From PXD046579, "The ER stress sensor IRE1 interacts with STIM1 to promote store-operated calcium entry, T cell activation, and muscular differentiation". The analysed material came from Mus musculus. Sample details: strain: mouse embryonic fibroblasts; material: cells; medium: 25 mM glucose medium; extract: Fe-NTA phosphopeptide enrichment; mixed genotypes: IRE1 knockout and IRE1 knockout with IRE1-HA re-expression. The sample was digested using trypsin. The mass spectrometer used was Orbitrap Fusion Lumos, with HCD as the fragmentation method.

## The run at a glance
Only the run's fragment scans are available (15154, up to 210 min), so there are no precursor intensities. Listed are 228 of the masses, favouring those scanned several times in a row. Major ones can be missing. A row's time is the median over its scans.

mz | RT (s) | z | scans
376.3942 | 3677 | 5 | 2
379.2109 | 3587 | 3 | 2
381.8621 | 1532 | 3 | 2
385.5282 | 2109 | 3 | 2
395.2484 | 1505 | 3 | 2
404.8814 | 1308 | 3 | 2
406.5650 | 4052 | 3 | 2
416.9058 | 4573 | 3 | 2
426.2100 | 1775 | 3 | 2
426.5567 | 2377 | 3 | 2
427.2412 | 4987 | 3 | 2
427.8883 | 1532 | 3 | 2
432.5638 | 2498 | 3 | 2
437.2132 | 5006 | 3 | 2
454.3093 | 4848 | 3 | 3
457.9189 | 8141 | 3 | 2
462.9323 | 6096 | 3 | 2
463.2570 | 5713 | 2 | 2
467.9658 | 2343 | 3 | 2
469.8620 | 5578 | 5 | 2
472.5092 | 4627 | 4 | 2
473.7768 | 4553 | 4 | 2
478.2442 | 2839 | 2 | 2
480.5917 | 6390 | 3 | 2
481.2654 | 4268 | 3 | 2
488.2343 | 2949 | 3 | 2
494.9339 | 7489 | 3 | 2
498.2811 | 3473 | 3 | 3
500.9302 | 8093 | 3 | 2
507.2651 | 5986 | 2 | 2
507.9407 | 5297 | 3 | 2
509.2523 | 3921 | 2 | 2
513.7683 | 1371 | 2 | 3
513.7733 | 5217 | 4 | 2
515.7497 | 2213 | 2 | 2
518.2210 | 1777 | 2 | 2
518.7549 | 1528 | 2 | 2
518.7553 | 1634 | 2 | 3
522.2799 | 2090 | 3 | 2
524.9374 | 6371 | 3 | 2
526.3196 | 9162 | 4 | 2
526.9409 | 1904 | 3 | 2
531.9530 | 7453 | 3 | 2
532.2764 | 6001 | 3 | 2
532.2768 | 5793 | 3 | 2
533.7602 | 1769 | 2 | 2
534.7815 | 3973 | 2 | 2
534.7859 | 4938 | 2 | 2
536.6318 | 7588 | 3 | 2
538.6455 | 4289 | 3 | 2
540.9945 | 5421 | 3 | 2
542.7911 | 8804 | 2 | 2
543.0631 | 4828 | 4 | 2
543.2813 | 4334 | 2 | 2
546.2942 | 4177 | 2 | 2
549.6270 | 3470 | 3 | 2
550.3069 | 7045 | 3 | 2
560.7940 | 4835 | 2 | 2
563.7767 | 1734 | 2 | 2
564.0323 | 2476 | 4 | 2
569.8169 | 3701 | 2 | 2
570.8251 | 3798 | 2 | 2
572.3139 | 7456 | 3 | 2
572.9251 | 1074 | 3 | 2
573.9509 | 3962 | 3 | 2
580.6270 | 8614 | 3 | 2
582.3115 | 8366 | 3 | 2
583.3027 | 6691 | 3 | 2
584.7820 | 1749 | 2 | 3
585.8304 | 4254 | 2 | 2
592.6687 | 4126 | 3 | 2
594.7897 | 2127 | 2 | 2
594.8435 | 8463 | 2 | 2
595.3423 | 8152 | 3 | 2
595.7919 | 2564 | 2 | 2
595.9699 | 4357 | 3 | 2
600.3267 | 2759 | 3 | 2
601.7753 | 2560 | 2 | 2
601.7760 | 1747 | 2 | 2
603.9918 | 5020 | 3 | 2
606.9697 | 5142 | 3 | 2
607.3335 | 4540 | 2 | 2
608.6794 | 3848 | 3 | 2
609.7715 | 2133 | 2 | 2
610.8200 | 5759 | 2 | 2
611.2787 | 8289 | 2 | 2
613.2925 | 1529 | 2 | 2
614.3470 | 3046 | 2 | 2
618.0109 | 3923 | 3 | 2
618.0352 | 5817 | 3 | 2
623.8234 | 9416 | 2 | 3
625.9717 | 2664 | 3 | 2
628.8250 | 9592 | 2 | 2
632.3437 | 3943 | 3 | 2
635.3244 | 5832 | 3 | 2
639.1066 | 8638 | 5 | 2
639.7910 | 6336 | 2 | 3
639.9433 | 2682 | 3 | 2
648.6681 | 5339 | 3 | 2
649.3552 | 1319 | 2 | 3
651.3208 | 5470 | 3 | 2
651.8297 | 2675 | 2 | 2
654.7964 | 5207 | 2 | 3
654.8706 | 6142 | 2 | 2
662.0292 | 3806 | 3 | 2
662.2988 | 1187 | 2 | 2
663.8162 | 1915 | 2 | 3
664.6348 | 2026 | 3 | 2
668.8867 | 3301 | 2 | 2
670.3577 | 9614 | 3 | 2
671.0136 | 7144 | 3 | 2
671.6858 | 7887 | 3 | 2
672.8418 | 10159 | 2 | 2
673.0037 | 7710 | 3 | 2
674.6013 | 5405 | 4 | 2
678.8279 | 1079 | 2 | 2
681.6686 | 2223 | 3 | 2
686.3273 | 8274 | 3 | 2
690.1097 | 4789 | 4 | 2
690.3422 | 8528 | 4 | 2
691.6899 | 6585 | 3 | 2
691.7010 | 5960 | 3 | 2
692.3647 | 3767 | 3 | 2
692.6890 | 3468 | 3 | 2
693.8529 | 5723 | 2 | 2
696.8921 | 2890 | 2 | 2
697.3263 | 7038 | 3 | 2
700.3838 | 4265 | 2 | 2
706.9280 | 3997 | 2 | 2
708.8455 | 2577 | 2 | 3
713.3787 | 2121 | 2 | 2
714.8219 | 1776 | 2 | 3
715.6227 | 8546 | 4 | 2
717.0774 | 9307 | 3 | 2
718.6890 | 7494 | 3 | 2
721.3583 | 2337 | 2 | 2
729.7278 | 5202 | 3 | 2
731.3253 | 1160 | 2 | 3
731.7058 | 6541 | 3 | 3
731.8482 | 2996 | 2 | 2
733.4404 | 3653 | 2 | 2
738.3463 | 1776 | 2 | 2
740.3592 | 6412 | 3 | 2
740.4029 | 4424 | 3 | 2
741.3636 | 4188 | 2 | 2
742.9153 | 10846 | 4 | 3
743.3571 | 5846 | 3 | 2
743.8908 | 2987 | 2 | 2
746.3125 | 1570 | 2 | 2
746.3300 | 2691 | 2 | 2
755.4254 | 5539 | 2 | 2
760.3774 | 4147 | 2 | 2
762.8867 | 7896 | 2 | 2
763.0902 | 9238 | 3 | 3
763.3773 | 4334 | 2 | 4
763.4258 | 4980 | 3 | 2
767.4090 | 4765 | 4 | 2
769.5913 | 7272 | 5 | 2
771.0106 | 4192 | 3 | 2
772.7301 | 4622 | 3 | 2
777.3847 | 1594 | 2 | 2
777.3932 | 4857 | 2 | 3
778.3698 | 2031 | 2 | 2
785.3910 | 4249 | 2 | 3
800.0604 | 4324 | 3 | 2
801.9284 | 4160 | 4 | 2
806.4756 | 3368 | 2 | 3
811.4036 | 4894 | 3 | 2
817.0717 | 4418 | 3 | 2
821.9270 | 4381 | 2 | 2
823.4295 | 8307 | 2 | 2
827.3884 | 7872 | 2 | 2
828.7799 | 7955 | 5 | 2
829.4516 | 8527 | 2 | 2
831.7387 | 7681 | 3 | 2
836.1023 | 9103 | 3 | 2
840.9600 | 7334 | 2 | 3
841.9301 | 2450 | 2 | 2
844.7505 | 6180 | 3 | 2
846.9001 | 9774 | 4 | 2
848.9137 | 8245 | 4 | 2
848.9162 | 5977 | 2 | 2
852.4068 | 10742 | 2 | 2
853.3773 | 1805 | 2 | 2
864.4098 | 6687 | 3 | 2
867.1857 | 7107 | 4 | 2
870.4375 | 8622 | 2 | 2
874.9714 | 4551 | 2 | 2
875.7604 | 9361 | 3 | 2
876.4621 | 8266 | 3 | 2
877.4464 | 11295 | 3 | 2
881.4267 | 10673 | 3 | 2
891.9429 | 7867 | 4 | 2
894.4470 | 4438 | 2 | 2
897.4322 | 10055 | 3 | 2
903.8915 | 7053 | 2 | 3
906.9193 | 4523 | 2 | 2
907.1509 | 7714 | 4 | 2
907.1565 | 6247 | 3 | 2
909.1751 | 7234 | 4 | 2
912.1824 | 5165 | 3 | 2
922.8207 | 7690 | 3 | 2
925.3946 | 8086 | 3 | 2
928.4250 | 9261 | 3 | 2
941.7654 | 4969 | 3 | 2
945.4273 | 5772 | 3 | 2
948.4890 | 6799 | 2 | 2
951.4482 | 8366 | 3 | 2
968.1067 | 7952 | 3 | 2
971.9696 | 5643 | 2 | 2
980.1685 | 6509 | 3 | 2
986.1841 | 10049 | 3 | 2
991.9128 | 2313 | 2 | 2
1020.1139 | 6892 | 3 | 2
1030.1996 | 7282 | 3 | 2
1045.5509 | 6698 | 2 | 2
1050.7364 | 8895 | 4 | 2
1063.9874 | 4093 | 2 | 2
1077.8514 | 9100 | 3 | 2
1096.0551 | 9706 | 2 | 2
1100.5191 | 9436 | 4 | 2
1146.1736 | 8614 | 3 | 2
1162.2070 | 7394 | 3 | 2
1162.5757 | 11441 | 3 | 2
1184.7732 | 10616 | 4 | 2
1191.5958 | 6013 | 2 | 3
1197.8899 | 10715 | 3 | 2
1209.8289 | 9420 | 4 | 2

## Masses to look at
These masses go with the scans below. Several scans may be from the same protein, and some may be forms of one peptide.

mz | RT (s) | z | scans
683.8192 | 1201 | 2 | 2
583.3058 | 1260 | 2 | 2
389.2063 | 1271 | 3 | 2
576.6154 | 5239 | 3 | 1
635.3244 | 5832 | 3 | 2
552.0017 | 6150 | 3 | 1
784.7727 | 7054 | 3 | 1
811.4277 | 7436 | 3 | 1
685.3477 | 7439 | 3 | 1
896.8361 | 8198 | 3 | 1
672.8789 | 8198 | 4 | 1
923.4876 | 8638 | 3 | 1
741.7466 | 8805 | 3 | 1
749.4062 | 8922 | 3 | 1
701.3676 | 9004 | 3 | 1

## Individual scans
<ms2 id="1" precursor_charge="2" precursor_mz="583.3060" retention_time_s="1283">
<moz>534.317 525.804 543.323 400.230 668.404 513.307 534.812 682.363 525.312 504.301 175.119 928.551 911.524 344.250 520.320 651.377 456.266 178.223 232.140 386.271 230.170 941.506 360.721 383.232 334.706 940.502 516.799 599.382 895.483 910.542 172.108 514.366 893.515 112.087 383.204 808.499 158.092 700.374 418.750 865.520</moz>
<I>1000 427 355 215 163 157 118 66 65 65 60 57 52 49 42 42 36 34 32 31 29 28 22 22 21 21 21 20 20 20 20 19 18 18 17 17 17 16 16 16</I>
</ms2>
First choice: (tmt)-RGVGS(ph)PAGR
Certainty: 0.99
From: Histone-lysine N-methyltransferase NSD2 (Nsd2, Q8BVE8)
Matched peaks: 175.119: y1 +R | 232.140: y2 +G | 400.230: y4 +PA | 386.271: b1 +(tmt)-R | 599.382: b4 +GVG | 158.092: y1-NH3 | 383.204: y4-NH3 | 682.363: y8-H3PO4 | 668.404: b5-H3PO4 | 334.706: b5-H3PO4(2+) | 383.232: b6-H3PO4(2+) | 418.750: b7-H3PO4(2+) | 893.515: b8-H3PO4 | 514.366: a3 | 534.317: precursor-H3PO4(2+) | 112.087: immonium R-NH3 | 230.170: intact tag

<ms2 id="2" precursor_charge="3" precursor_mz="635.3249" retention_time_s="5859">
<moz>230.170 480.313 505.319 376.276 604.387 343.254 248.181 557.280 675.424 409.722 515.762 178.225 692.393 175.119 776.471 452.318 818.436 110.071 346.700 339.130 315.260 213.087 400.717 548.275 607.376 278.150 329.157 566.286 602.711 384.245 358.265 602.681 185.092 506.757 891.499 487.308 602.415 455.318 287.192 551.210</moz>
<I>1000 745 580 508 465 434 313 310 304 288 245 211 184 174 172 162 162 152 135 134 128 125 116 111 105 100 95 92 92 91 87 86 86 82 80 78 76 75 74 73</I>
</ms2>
First choice: (tmt)-LHPDGS(ph)PDTAVEK(tmt)
Certainty: 0.99
From: Treslin (Ticrr, Q8BQ33)
Matched peaks: 376.276: y1 +K(tmt) | 505.319: y2 +E | 604.387: y3 +V | 675.424: y4 +A | 776.471: y5 +T | 891.499: y6 +D | 343.254: b1 +(tmt)-L | 480.313: b2 +H | 692.393: b4 +PD | 346.700: b4(2+) | 358.265: y1-H2O | 487.308: y2-H2O | 818.436: b6-H3PO4 | 409.722: b6-H3PO4(2+) | 515.762: b8-H3PO4(2+) | 566.286: b9-H3PO4(2+) | 315.260: a1 | 452.318: a2 | 185.092: internal PD-CO | 213.087: internal PD | 110.071: immonium H | 230.170: intact tag

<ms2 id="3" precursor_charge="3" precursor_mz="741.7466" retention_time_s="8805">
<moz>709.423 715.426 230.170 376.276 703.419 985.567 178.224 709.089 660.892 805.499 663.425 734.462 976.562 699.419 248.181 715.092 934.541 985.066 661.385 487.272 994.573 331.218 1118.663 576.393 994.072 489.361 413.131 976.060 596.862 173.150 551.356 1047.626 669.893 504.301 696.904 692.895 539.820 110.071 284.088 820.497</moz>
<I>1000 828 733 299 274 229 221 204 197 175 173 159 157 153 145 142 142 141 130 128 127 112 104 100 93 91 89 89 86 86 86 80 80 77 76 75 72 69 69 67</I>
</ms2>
First choice: (tmt)-TSS(ph)YK(tmt)AIEAASSLK(tmt)
Certainty: 0.50
Other contenders: (tmt)-TS(ph)SYK(tmt)AIEAASSLK(tmt), 0.45
The doubt is over which residue is modified.
From: Histone-lysine N-methyltransferase NSD2 (Nsd2, Q8BVE8)
Matched peaks for the leading candidate: 376.276: y1 +K(tmt) | 489.361: y2 +L | 576.393: y3 +S | 663.425: y4 +S | 734.462: y5 +A | 805.499: y6 +A | 934.541: y7 +E | 1047.626: y8 +I | 1118.663: y9 +A | 331.218: b1 +(tmt)-T | 487.272: b3-H3PO4 | 504.301: b5-H3PO4(2+) | 539.820: b6-H3PO4(2+) | 709.089: precursor-H3PO4(3+) | 230.170: intact tag

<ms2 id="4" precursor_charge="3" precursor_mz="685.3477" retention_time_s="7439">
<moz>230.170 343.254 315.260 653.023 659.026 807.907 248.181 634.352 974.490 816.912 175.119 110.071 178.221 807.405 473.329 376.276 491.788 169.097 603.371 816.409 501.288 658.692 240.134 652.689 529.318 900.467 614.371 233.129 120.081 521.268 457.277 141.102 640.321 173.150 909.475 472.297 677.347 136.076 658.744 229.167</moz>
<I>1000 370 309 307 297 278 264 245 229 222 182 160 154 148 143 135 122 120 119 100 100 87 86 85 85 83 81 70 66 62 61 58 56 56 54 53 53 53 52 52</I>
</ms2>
First choice: (tmt)-IPYPGRS(ph)PQDLASTSR
Certainty: 0.90
From: Chromobox protein homolog 8 (Cbx8, Q9QXV1)
Matched peaks: 175.119: y1 +R | 521.268: y5 | 634.352: y6 +L | 974.490: y9 +PQD | 343.254: b1 +(tmt)-I | 603.371: b3 +PY | 457.277: b6(2+) +PGR | 677.347: y13-H3PO4(2+) | 807.405: y15-H3PO4(2+) | 491.788: b7-H3PO4(2+) | 315.260: a1 | 652.689: precursor-H3PO4(3+) | 136.076: immonium Y | 230.170: intact tag | 807.907: y15-H3PO4(2+) M+1

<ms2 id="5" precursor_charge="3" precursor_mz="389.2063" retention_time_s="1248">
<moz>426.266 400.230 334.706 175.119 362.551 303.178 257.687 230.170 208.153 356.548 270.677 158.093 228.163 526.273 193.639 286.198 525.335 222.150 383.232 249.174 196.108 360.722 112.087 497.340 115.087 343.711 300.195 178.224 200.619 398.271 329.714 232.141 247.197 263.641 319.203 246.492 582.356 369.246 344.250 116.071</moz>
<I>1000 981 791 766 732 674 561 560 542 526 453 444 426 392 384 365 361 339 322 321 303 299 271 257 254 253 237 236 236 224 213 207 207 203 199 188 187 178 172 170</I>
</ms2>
Same neutral mass as scan 1, at another charge. Recurring here: scan 1's y1, y2 and y4.
First choice: (tmt)-RGVGS(ph)PAGR
Certainty: 0.99
From: Histone-lysine N-methyltransferase NSD2 (Nsd2, Q8BVE8)
Matched peaks: 175.119: y1 +R | 232.141: y2 +G | 303.178: y3 +A | 400.230: y4 +P | 200.619: y4(2+) | 193.639: b1(2+) +(tmt)-R | 222.150: b2(2+) +G | 300.195: b4(2+) +VG | 158.093: y1-NH3 | 526.273: y6-H3PO4 | 263.641: y6-H3PO4(2+) | 426.266: b2-NH3 | 525.335: b3-NH3 | 582.356: b4-NH3 | 334.706: b5-H3PO4(2+) | 383.232: b6-H3PO4(2+) | 356.548: precursor-H3PO4(3+) | 112.087: immonium R-NH3 | 230.170: intact tag

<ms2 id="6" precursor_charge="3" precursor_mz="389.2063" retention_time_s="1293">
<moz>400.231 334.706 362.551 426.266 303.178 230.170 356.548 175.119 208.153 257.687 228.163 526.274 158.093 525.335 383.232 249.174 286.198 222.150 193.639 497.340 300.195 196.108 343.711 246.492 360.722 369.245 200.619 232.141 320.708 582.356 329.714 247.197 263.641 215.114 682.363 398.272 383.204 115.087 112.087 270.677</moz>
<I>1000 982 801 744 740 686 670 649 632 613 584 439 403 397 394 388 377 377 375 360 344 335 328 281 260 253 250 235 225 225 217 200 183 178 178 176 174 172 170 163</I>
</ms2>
Same precursor as scan 5. The peaks in common include that scan's b1(2+), b2(2+), b4(2+), y1, y2, y3, y4 and y4(2+).
First choice: (tmt)-RGVGS(ph)PAGR
Certainty: 0.99
From: Histone-lysine N-methyltransferase NSD2 (Nsd2, Q8BVE8)
Matched peaks: 175.119: y1 +R | 232.141: y2 +G | 303.178: y3 +A | 400.231: y4 +P | 200.619: y4(2+) | 193.639: b1(2+) +(tmt)-R | 222.150: b2(2+) +G | 300.195: b4(2+) +VG | 158.093: y1-NH3 | 215.114: y2-NH3 | 526.274: y6-H3PO4 | 263.641: y6-H3PO4(2+) | 682.363: y8-H3PO4 | 426.266: b2-NH3 | 525.335: b3-NH3 | 582.356: b4-NH3 | 334.706: b5-H3PO4(2+) | 383.232: b6-H3PO4(2+) | 356.548: precursor-H3PO4(3+) | 383.204: precursor-H2O(3+) | 112.087: immonium R-NH3 | 230.170: intact tag

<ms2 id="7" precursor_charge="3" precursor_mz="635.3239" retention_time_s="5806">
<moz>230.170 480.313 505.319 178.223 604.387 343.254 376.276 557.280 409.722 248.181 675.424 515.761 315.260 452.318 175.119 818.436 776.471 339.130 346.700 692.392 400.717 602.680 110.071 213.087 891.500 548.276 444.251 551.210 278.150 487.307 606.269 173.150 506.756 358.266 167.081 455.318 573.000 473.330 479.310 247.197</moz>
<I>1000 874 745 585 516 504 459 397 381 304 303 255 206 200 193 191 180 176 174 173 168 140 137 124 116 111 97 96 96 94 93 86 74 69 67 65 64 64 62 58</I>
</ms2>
Same precursor as scan 2. The peaks in common include that scan's b4, b4(2+), y1, y2, y3, y4, y5 and y6.
First choice: (tmt)-LHPDGS(ph)PDTAVEK(tmt)
Certainty: 0.99
From: Treslin (Ticrr, Q8BQ33)
Matched peaks: 376.276: y1 +K(tmt) | 505.319: y2 +E | 604.387: y3 +V | 675.424: y4 +A | 776.471: y5 +T | 891.500: y6 +D | 343.254: b1 +(tmt)-L | 480.313: b2 +H | 692.392: b4 +PD | 346.700: b4(2+) | 358.266: y1-H2O | 487.307: y2-H2O | 818.436: b6-H3PO4 | 409.722: b6-H3PO4(2+) | 515.761: b8-H3PO4(2+) | 606.269: b9-H2O(2+) | 315.260: a1 | 452.318: a2 | 213.087: internal PD | 110.071: immonium H | 230.170: intact tag

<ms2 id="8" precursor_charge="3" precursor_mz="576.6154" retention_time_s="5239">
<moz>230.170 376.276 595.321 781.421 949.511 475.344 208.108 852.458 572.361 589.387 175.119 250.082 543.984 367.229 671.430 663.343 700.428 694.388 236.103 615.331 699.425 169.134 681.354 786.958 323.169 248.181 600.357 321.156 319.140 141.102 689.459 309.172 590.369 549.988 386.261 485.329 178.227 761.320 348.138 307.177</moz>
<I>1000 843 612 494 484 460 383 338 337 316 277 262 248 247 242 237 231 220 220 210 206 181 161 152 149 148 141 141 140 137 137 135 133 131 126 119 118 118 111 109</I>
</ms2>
First choice: (tmt)-HS(ph)SGTPASVGSLYR
Certainty: 0.45
Other contenders: (tmt)-HSS(ph)GTPASVGSLYR, 0.30; (tmt)-HSSGT(ph)PASVGSLYR, 0.20
The doubt is over which residue is modified.
From: Chromobox protein homolog 8 (Cbx8, Q9QXV1)
Matched peaks for the leading candidate: 175.119: y1 +R | 595.321: y5 | 694.388: y6 +V | 781.421: y7 +S | 852.458: y8 +A | 949.511: y9 +P | 367.229: b1 +(tmt)-H | 321.156: y2-NH3 | 681.354: b5-H3PO4 | 761.320: b5-H2O | 230.170: intact tag

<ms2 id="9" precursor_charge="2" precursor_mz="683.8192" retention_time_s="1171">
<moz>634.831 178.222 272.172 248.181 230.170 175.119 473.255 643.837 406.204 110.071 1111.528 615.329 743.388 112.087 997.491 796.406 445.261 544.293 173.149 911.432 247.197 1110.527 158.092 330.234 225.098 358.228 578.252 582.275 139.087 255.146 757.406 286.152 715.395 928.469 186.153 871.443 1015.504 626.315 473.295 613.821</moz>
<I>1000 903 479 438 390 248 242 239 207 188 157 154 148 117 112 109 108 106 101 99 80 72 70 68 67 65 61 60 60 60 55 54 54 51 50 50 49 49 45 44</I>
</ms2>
First choice: (tmt)-QDAAQQGS(ph)PR
Certainty: 0.99
From: Treslin (Ticrr, Q8BQ33)
Matched peaks: 175.119: y1 +R | 272.172: y2 +P | 358.228: b1 +(tmt)-Q | 473.255: b2 +D | 544.293: b3 +A | 615.329: b4 +A | 743.388: b5 +Q | 871.443: b6 +Q | 928.469: b7 +G | 158.092: y1-NH3 | 255.146: y2-NH3 | 796.406: y8-H3PO4 | 997.491: b8-H3PO4 | 330.234: a1 | 445.261: a2 | 715.395: a5 | 634.831: precursor-H3PO4(2+) | 112.087: immonium R-NH3 | 230.170: intact tag

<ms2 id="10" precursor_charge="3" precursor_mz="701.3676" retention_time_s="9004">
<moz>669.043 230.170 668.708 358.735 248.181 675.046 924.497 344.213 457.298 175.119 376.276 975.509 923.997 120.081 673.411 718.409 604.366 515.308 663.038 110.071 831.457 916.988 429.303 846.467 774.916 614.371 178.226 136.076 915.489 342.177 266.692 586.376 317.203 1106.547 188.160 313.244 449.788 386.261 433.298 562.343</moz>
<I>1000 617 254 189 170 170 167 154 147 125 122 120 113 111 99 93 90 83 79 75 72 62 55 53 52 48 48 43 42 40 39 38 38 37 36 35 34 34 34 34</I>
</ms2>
First choice: (tmt)-NLFNQEMLS(ph)PSK(tmt)R
Certainty: 0.95
From: Treslin (Ticrr, Q8BQ33)
Matched peaks: 175.119: y1 +R | 266.692: y2(2+) +K(tmt) | 358.735: y4(2+) +PS | 344.213: b1 +(tmt)-N | 457.298: b2 +L | 604.366: b3 +F | 718.409: b4 +N | 846.467: b5 +Q | 975.509: b6 +E | 1106.547: b7 +M | 449.788: y6-H3PO4(2+) | 515.308: y7-H3PO4(2+) | 429.303: a2 | 668.708: precursor-H3PO4(3+) | 120.081: immonium F | 230.170: intact tag

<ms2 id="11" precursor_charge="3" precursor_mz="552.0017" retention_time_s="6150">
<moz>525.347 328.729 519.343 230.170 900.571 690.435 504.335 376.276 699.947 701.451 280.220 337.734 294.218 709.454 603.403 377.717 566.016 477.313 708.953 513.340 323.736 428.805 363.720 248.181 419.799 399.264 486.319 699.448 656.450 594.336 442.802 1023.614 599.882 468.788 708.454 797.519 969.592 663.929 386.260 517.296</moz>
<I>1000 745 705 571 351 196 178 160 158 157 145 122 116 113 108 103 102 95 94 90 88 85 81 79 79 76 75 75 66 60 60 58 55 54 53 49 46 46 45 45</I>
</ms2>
First choice: (tmt)-K(tmt)S(ph)PLSVQK(tmt)
Certainty: 0.99
From: Histone-lysine N-methyltransferase NSD2 (Nsd2, Q8BVE8)
Matched peaks: 376.276: y1 +K(tmt) | 504.335: y2 +Q | 603.403: y3 +V | 690.435: y4 +S | 900.571: y6 +PL | 294.218: b1(2+) +(tmt)-K(tmt) | 377.717: b2(2+) +S(ph) | 969.592: y7-H3PO4 | 656.450: b2-H3PO4 | 328.729: b2-H3PO4(2+) | 477.313: b5-H3PO4(2+) | 517.296: b5-H2O(2+) | 519.343: precursor-H3PO4(3+) | 230.170: intact tag

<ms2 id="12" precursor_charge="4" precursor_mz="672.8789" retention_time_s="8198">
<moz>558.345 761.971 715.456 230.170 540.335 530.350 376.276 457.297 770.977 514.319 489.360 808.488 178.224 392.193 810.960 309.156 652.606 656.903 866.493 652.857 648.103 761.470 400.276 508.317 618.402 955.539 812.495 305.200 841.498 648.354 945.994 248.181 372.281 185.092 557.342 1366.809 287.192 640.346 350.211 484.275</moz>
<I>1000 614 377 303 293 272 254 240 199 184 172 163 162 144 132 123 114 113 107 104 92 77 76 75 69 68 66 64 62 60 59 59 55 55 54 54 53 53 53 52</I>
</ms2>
First choice: (tmt)-GIGTPPNTTPIK(tmt)NGS(ph)PEIK(tmt)
Certainty: 0.99
From: Histone-lysine N-methyltransferase NSD2 (Nsd2, Q8BVE8)
Matched peaks: 376.276: y1 +K(tmt) | 489.360: y2 +I | 618.402: y3 +E | 715.456: y4 +P | 810.960: y10(2+) | 287.192: b1 +(tmt)-G | 400.276: b2 +I | 457.297: b3 +G | 558.345: b4 +T | 866.493: b7 +PPN | 841.498: y6-H3PO4 | 955.539: y7-H3PO4 | 656.903: y8-H3PO4(2+) | 761.971: y10-H3PO4(2+) | 812.495: y11-H3PO4(2+) | 540.335: b4-H2O | 372.281: a2 | 530.350: a4 | 309.156: internal PPN | 230.170: intact tag

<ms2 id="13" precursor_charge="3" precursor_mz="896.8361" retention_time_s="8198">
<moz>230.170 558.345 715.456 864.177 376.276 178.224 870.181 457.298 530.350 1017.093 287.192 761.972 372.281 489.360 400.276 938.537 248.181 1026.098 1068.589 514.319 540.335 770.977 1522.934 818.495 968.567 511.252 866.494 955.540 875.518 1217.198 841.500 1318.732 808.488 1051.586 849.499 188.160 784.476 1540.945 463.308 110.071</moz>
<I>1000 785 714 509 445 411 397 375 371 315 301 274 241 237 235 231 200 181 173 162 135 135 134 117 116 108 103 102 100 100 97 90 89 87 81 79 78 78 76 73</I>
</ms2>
The same neutral mass as scan 12, at another charge and at about the same time. Shared peaks include that scan's b1, b2, b3, b4, b7, y1, y2 and y4.
First choice: (tmt)-GIGTPPNTTPIK(tmt)NGS(ph)PEIK(tmt)
Certainty: 0.99
From: Histone-lysine N-methyltransferase NSD2 (Nsd2, Q8BVE8)
Matched peaks: 376.276: y1 +K(tmt) | 489.360: y2 +I | 715.456: y4 +PE | 287.192: b1 +(tmt)-G | 400.276: b2 +I | 457.298: b3 +G | 558.345: b4 +T | 866.494: b7 +PPN | 1068.589: b9 +TT | 818.495: b12(2+) +PIK(tmt) | 875.518: b13(2+) +N | 784.476: y5-H3PO4 | 841.500: y6-H3PO4 | 955.540: y7-H3PO4 | 1522.934: y10-H3PO4 | 761.972: y10-H3PO4(2+) | 968.567: y14-H3PO4(2+) | 1017.093: y15-H3PO4(2+) | 540.335: b4-H2O | 938.537: b15-H3PO4(2+) | 1051.586: b17-H3PO4(2+) | 372.281: a2 | 530.350: a4 | 864.177: precursor-H3PO4(3+) | 511.252: internal PPNTT | 230.170: intact tag

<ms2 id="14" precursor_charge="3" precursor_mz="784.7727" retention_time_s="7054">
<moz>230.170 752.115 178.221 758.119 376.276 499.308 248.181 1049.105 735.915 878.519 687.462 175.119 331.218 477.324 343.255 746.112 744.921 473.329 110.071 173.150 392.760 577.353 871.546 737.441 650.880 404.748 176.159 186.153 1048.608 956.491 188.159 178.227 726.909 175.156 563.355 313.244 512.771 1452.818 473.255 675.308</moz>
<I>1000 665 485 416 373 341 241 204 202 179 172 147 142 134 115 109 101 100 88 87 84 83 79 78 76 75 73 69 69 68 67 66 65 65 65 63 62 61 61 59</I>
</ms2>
First choice: (tmt)-TVS(ph)PAK(tmt)EETSPPLTK(tmt)
Certainty: 0.99
From: Treslin (Ticrr, Q8BQ33)
Matched peaks: 376.276: y1 +K(tmt) | 477.324: y2 +T | 687.462: y4 +PL | 392.760: y5(2+) +P | 871.546: y6 +S | 878.519: y12(2+) | 331.218: b1 +(tmt)-T | 499.308: b3-H3PO4 | 577.353: b7-H3PO4(2+) | 735.915: b10-H3PO4(2+) | 752.115: precursor-H3PO4(3+) | 230.170: intact tag

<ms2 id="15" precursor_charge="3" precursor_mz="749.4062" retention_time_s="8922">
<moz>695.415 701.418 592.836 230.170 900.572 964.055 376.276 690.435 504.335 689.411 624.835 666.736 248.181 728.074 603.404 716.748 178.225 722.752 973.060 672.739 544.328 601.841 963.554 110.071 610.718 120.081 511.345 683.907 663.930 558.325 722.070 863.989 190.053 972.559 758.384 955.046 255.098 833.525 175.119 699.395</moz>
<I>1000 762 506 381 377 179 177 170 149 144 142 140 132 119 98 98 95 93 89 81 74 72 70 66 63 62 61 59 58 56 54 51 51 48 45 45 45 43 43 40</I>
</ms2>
Against scan 11, this peptide measures about 592.21 Da heavier. Recurring here: scan 11's y1, y2, y3, y4 and y6.
First choice: (ac)-M(ox)EFSIRK(tmt)S(ph)PLSVQK(tmt)
Certainty: 0.98
From: Histone-lysine N-methyltransferase NSD2 (Nsd2, Q8BVE8)
Matched peaks: 376.276: y1 +K(tmt) | 504.335: y2 +Q | 603.404: y3 +V | 690.435: y4 +S | 900.572: y6 +PL | 190.053: b1 +(ac)-M(ox) | 663.930: y8-H3PO4(2+) | 255.098: b2-CH4SO | 758.384: b6-CH4SO | 624.835: b8-H3PO4(2+) | 716.748: precursor-H3PO4(3+) | 728.074: precursor-CH4SO(3+) | 120.081: immonium F | 230.170: intact tag

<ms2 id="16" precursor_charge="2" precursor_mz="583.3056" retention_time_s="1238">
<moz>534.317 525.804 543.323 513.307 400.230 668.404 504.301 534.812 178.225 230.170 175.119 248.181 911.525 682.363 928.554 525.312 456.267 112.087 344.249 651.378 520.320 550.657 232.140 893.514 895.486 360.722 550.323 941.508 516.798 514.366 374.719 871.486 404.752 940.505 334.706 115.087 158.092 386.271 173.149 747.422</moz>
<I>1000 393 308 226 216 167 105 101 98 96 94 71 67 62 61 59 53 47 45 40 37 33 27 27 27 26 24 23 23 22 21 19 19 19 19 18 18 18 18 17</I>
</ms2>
Same neutral mass as scan 5, in a different charge state and at about the same time. The peaks in common include scan 5's y1, y2 and y4.
First choice: (tmt)-RGVGS(ph)PAGR
Certainty: 0.99
From: Histone-lysine N-methyltransferase NSD2 (Nsd2, Q8BVE8)
Matched peaks: 175.119: y1 +R | 232.140: y2 +G | 400.230: y4 +PA | 386.271: b1 +(tmt)-R | 158.092: y1-NH3 | 682.363: y8-H3PO4 | 668.404: b5-H3PO4 | 334.706: b5-H3PO4(2+) | 893.514: b8-H3PO4 | 514.366: a3 | 534.317: precursor-H3PO4(2+) | 112.087: immonium R-NH3 | 230.170: intact tag

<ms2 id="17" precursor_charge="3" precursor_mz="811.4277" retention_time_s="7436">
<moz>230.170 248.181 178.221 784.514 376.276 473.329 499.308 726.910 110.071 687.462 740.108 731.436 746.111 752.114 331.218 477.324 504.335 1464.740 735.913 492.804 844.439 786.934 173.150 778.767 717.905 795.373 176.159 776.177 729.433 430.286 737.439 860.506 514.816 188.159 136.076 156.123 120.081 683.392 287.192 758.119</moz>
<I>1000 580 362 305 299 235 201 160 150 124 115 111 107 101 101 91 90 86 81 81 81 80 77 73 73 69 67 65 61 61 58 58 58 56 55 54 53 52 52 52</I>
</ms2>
Against scan 14, this peptide measures about 79.97 Da heavier. Recurring here: scan 14's b1, y1, y2 and y4.
First choice: (tmt)-TVS(ph)PAK(tmt)EETS(ph)PPLTK(tmt)
Certainty: 0.85
Other contenders: (tmt)-TVS(ph)PAK(tmt)EET(ph)SPPLTK(tmt), 0.10
The doubt is over which residue is modified.
From: Treslin (Ticrr, Q8BQ33)
Matched peaks for the leading candidate: 376.276: y1 +K(tmt) | 477.324: y2 +T | 687.462: y4 +PL | 784.514: y5 +P | 331.218: b1 +(tmt)-T | 430.286: b2 +V | 287.192: y3-NH3(2+) | 499.308: b3-H3PO4 | 1464.740: b9-NH3 | 778.767: precursor-H3PO4(3+) | 230.170: intact tag

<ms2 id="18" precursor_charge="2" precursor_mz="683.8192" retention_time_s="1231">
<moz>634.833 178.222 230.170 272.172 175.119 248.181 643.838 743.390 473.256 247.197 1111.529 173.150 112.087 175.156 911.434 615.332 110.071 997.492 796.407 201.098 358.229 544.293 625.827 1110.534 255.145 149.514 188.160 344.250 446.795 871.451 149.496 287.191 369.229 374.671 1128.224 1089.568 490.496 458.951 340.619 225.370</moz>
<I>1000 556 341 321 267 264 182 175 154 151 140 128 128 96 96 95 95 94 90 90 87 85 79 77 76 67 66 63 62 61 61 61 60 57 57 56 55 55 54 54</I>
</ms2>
Same precursor as scan 9. The peaks in common include that scan's b1, b2, b3, b4, b5, b6, y1 and y2.
First choice: (tmt)-QDAAQQGS(ph)PR
Certainty: 0.99
From: Treslin (Ticrr, Q8BQ33)
Matched peaks: 175.119: y1 +R | 272.172: y2 +P | 358.229: b1 +(tmt)-Q | 473.256: b2 +D | 544.293: b3 +A | 615.332: b4 +A | 743.390: b5 +Q | 871.451: b6 +Q | 255.145: y2-NH3 | 796.407: y8-H3PO4 | 997.492: b8-H3PO4 | 634.833: precursor-H3PO4(2+) | 112.087: immonium R-NH3 | 230.170: intact tag

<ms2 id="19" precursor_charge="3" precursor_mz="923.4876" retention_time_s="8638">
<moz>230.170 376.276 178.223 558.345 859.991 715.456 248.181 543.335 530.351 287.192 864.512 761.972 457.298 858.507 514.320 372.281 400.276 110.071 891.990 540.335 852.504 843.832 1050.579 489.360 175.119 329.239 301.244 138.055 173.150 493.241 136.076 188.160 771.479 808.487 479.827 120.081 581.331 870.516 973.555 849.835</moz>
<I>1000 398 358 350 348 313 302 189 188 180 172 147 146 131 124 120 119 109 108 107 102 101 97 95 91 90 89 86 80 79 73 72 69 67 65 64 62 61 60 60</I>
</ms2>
Relative to scan 12, this peptide measures about 79.95 Da heavier. Shared peaks include that scan's b1, b2, b3, b4, y1, y2 and y4.
First choice: (tmt)-GIGTPPNTT(ph)PIK(tmt)NGS(ph)PEIK(tmt)
Certainty: 0.65
Other contenders: (tmt)-GIGTPPNT(ph)TPIK(tmt)NGS(ph)PEIK(tmt), 0.25
The doubt is over which residue is modified.
From: Histone-lysine N-methyltransferase NSD2 (Nsd2, Q8BVE8)
Matched peaks for the leading candidate: 376.276: y1 +K(tmt) | 489.360: y2 +I | 715.456: y4 +PE | 287.192: b1 +(tmt)-G | 400.276: b2 +I | 457.298: b3 +G | 558.345: b4 +T | 761.972: y10-H3PO4(2+) | 540.335: b4-H2O | 1050.579: b9-H3PO4 | 372.281: a2 | 530.351: a4 | 230.170: intact tag

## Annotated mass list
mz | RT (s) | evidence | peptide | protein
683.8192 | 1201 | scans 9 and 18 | (tmt)-QDAAQQGS(ph)PR | Ticrr
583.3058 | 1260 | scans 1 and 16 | (tmt)-RGVGS(ph)PAGR | Nsd2
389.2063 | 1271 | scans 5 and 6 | (tmt)-RGVGS(ph)PAGR | Nsd2
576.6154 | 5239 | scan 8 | (tmt)-HS(ph)SGTPASVGSLYR (site uncertain) | Cbx8
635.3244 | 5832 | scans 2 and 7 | (tmt)-LHPDGS(ph)PDTAVEK(tmt) | Ticrr
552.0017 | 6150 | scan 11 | (tmt)-K(tmt)S(ph)PLSVQK(tmt) | Nsd2
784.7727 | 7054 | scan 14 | (tmt)-TVS(ph)PAK(tmt)EETSPPLTK(tmt) | Ticrr
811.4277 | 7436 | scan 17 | (tmt)-TVS(ph)PAK(tmt)EETS(ph)PPLTK(tmt) (site uncertain) | Ticrr
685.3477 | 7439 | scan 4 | (tmt)-IPYPGRS(ph)PQDLASTSR | Cbx8
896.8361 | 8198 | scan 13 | (tmt)-GIGTPPNTTPIK(tmt)NGS(ph)PEIK(tmt) | Nsd2
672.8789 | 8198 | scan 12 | (tmt)-GIGTPPNTTPIK(tmt)NGS(ph)PEIK(tmt) | Nsd2
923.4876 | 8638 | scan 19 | (tmt)-GIGTPPNTT(ph)PIK(tmt)NGS(ph)PEIK(tmt) (site uncertain) | Nsd2
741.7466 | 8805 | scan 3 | (tmt)-TSS(ph)YK(tmt)AIEAASSLK(tmt) (site uncertain) | Nsd2
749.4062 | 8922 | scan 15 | (ac)-M(ox)EFSIRK(tmt)S(ph)PLSVQK(tmt) | Nsd2
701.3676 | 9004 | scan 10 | (tmt)-NLFNQEMLS(ph)PSK(tmt)R | Ticrr

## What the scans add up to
- Scans 1, 3, 5, 6, 11, 12, 13, 15, 16 and 19: 5 peptides of Histone-lysine N-methyltransferase NSD2 (Nsd2, Q8BVE8). These scans cover residues 1-14, 107-125, 433-441 and 569-582 of its 1365 residues.
- Scans 2, 7, 9, 10, 14, 17 and 18: 4 peptides of Treslin (Ticrr, Q8BQ33). These scans cover residues 594-606, 911-923, 1178-1192 and 1524-1533 of its 1889 residues.
- Scans 4 and 8: 2 peptides of Chromobox protein homolog 8 (Cbx8, Q9QXV1). These scans cover residues 104-119 and 282-295 of its 362 residues.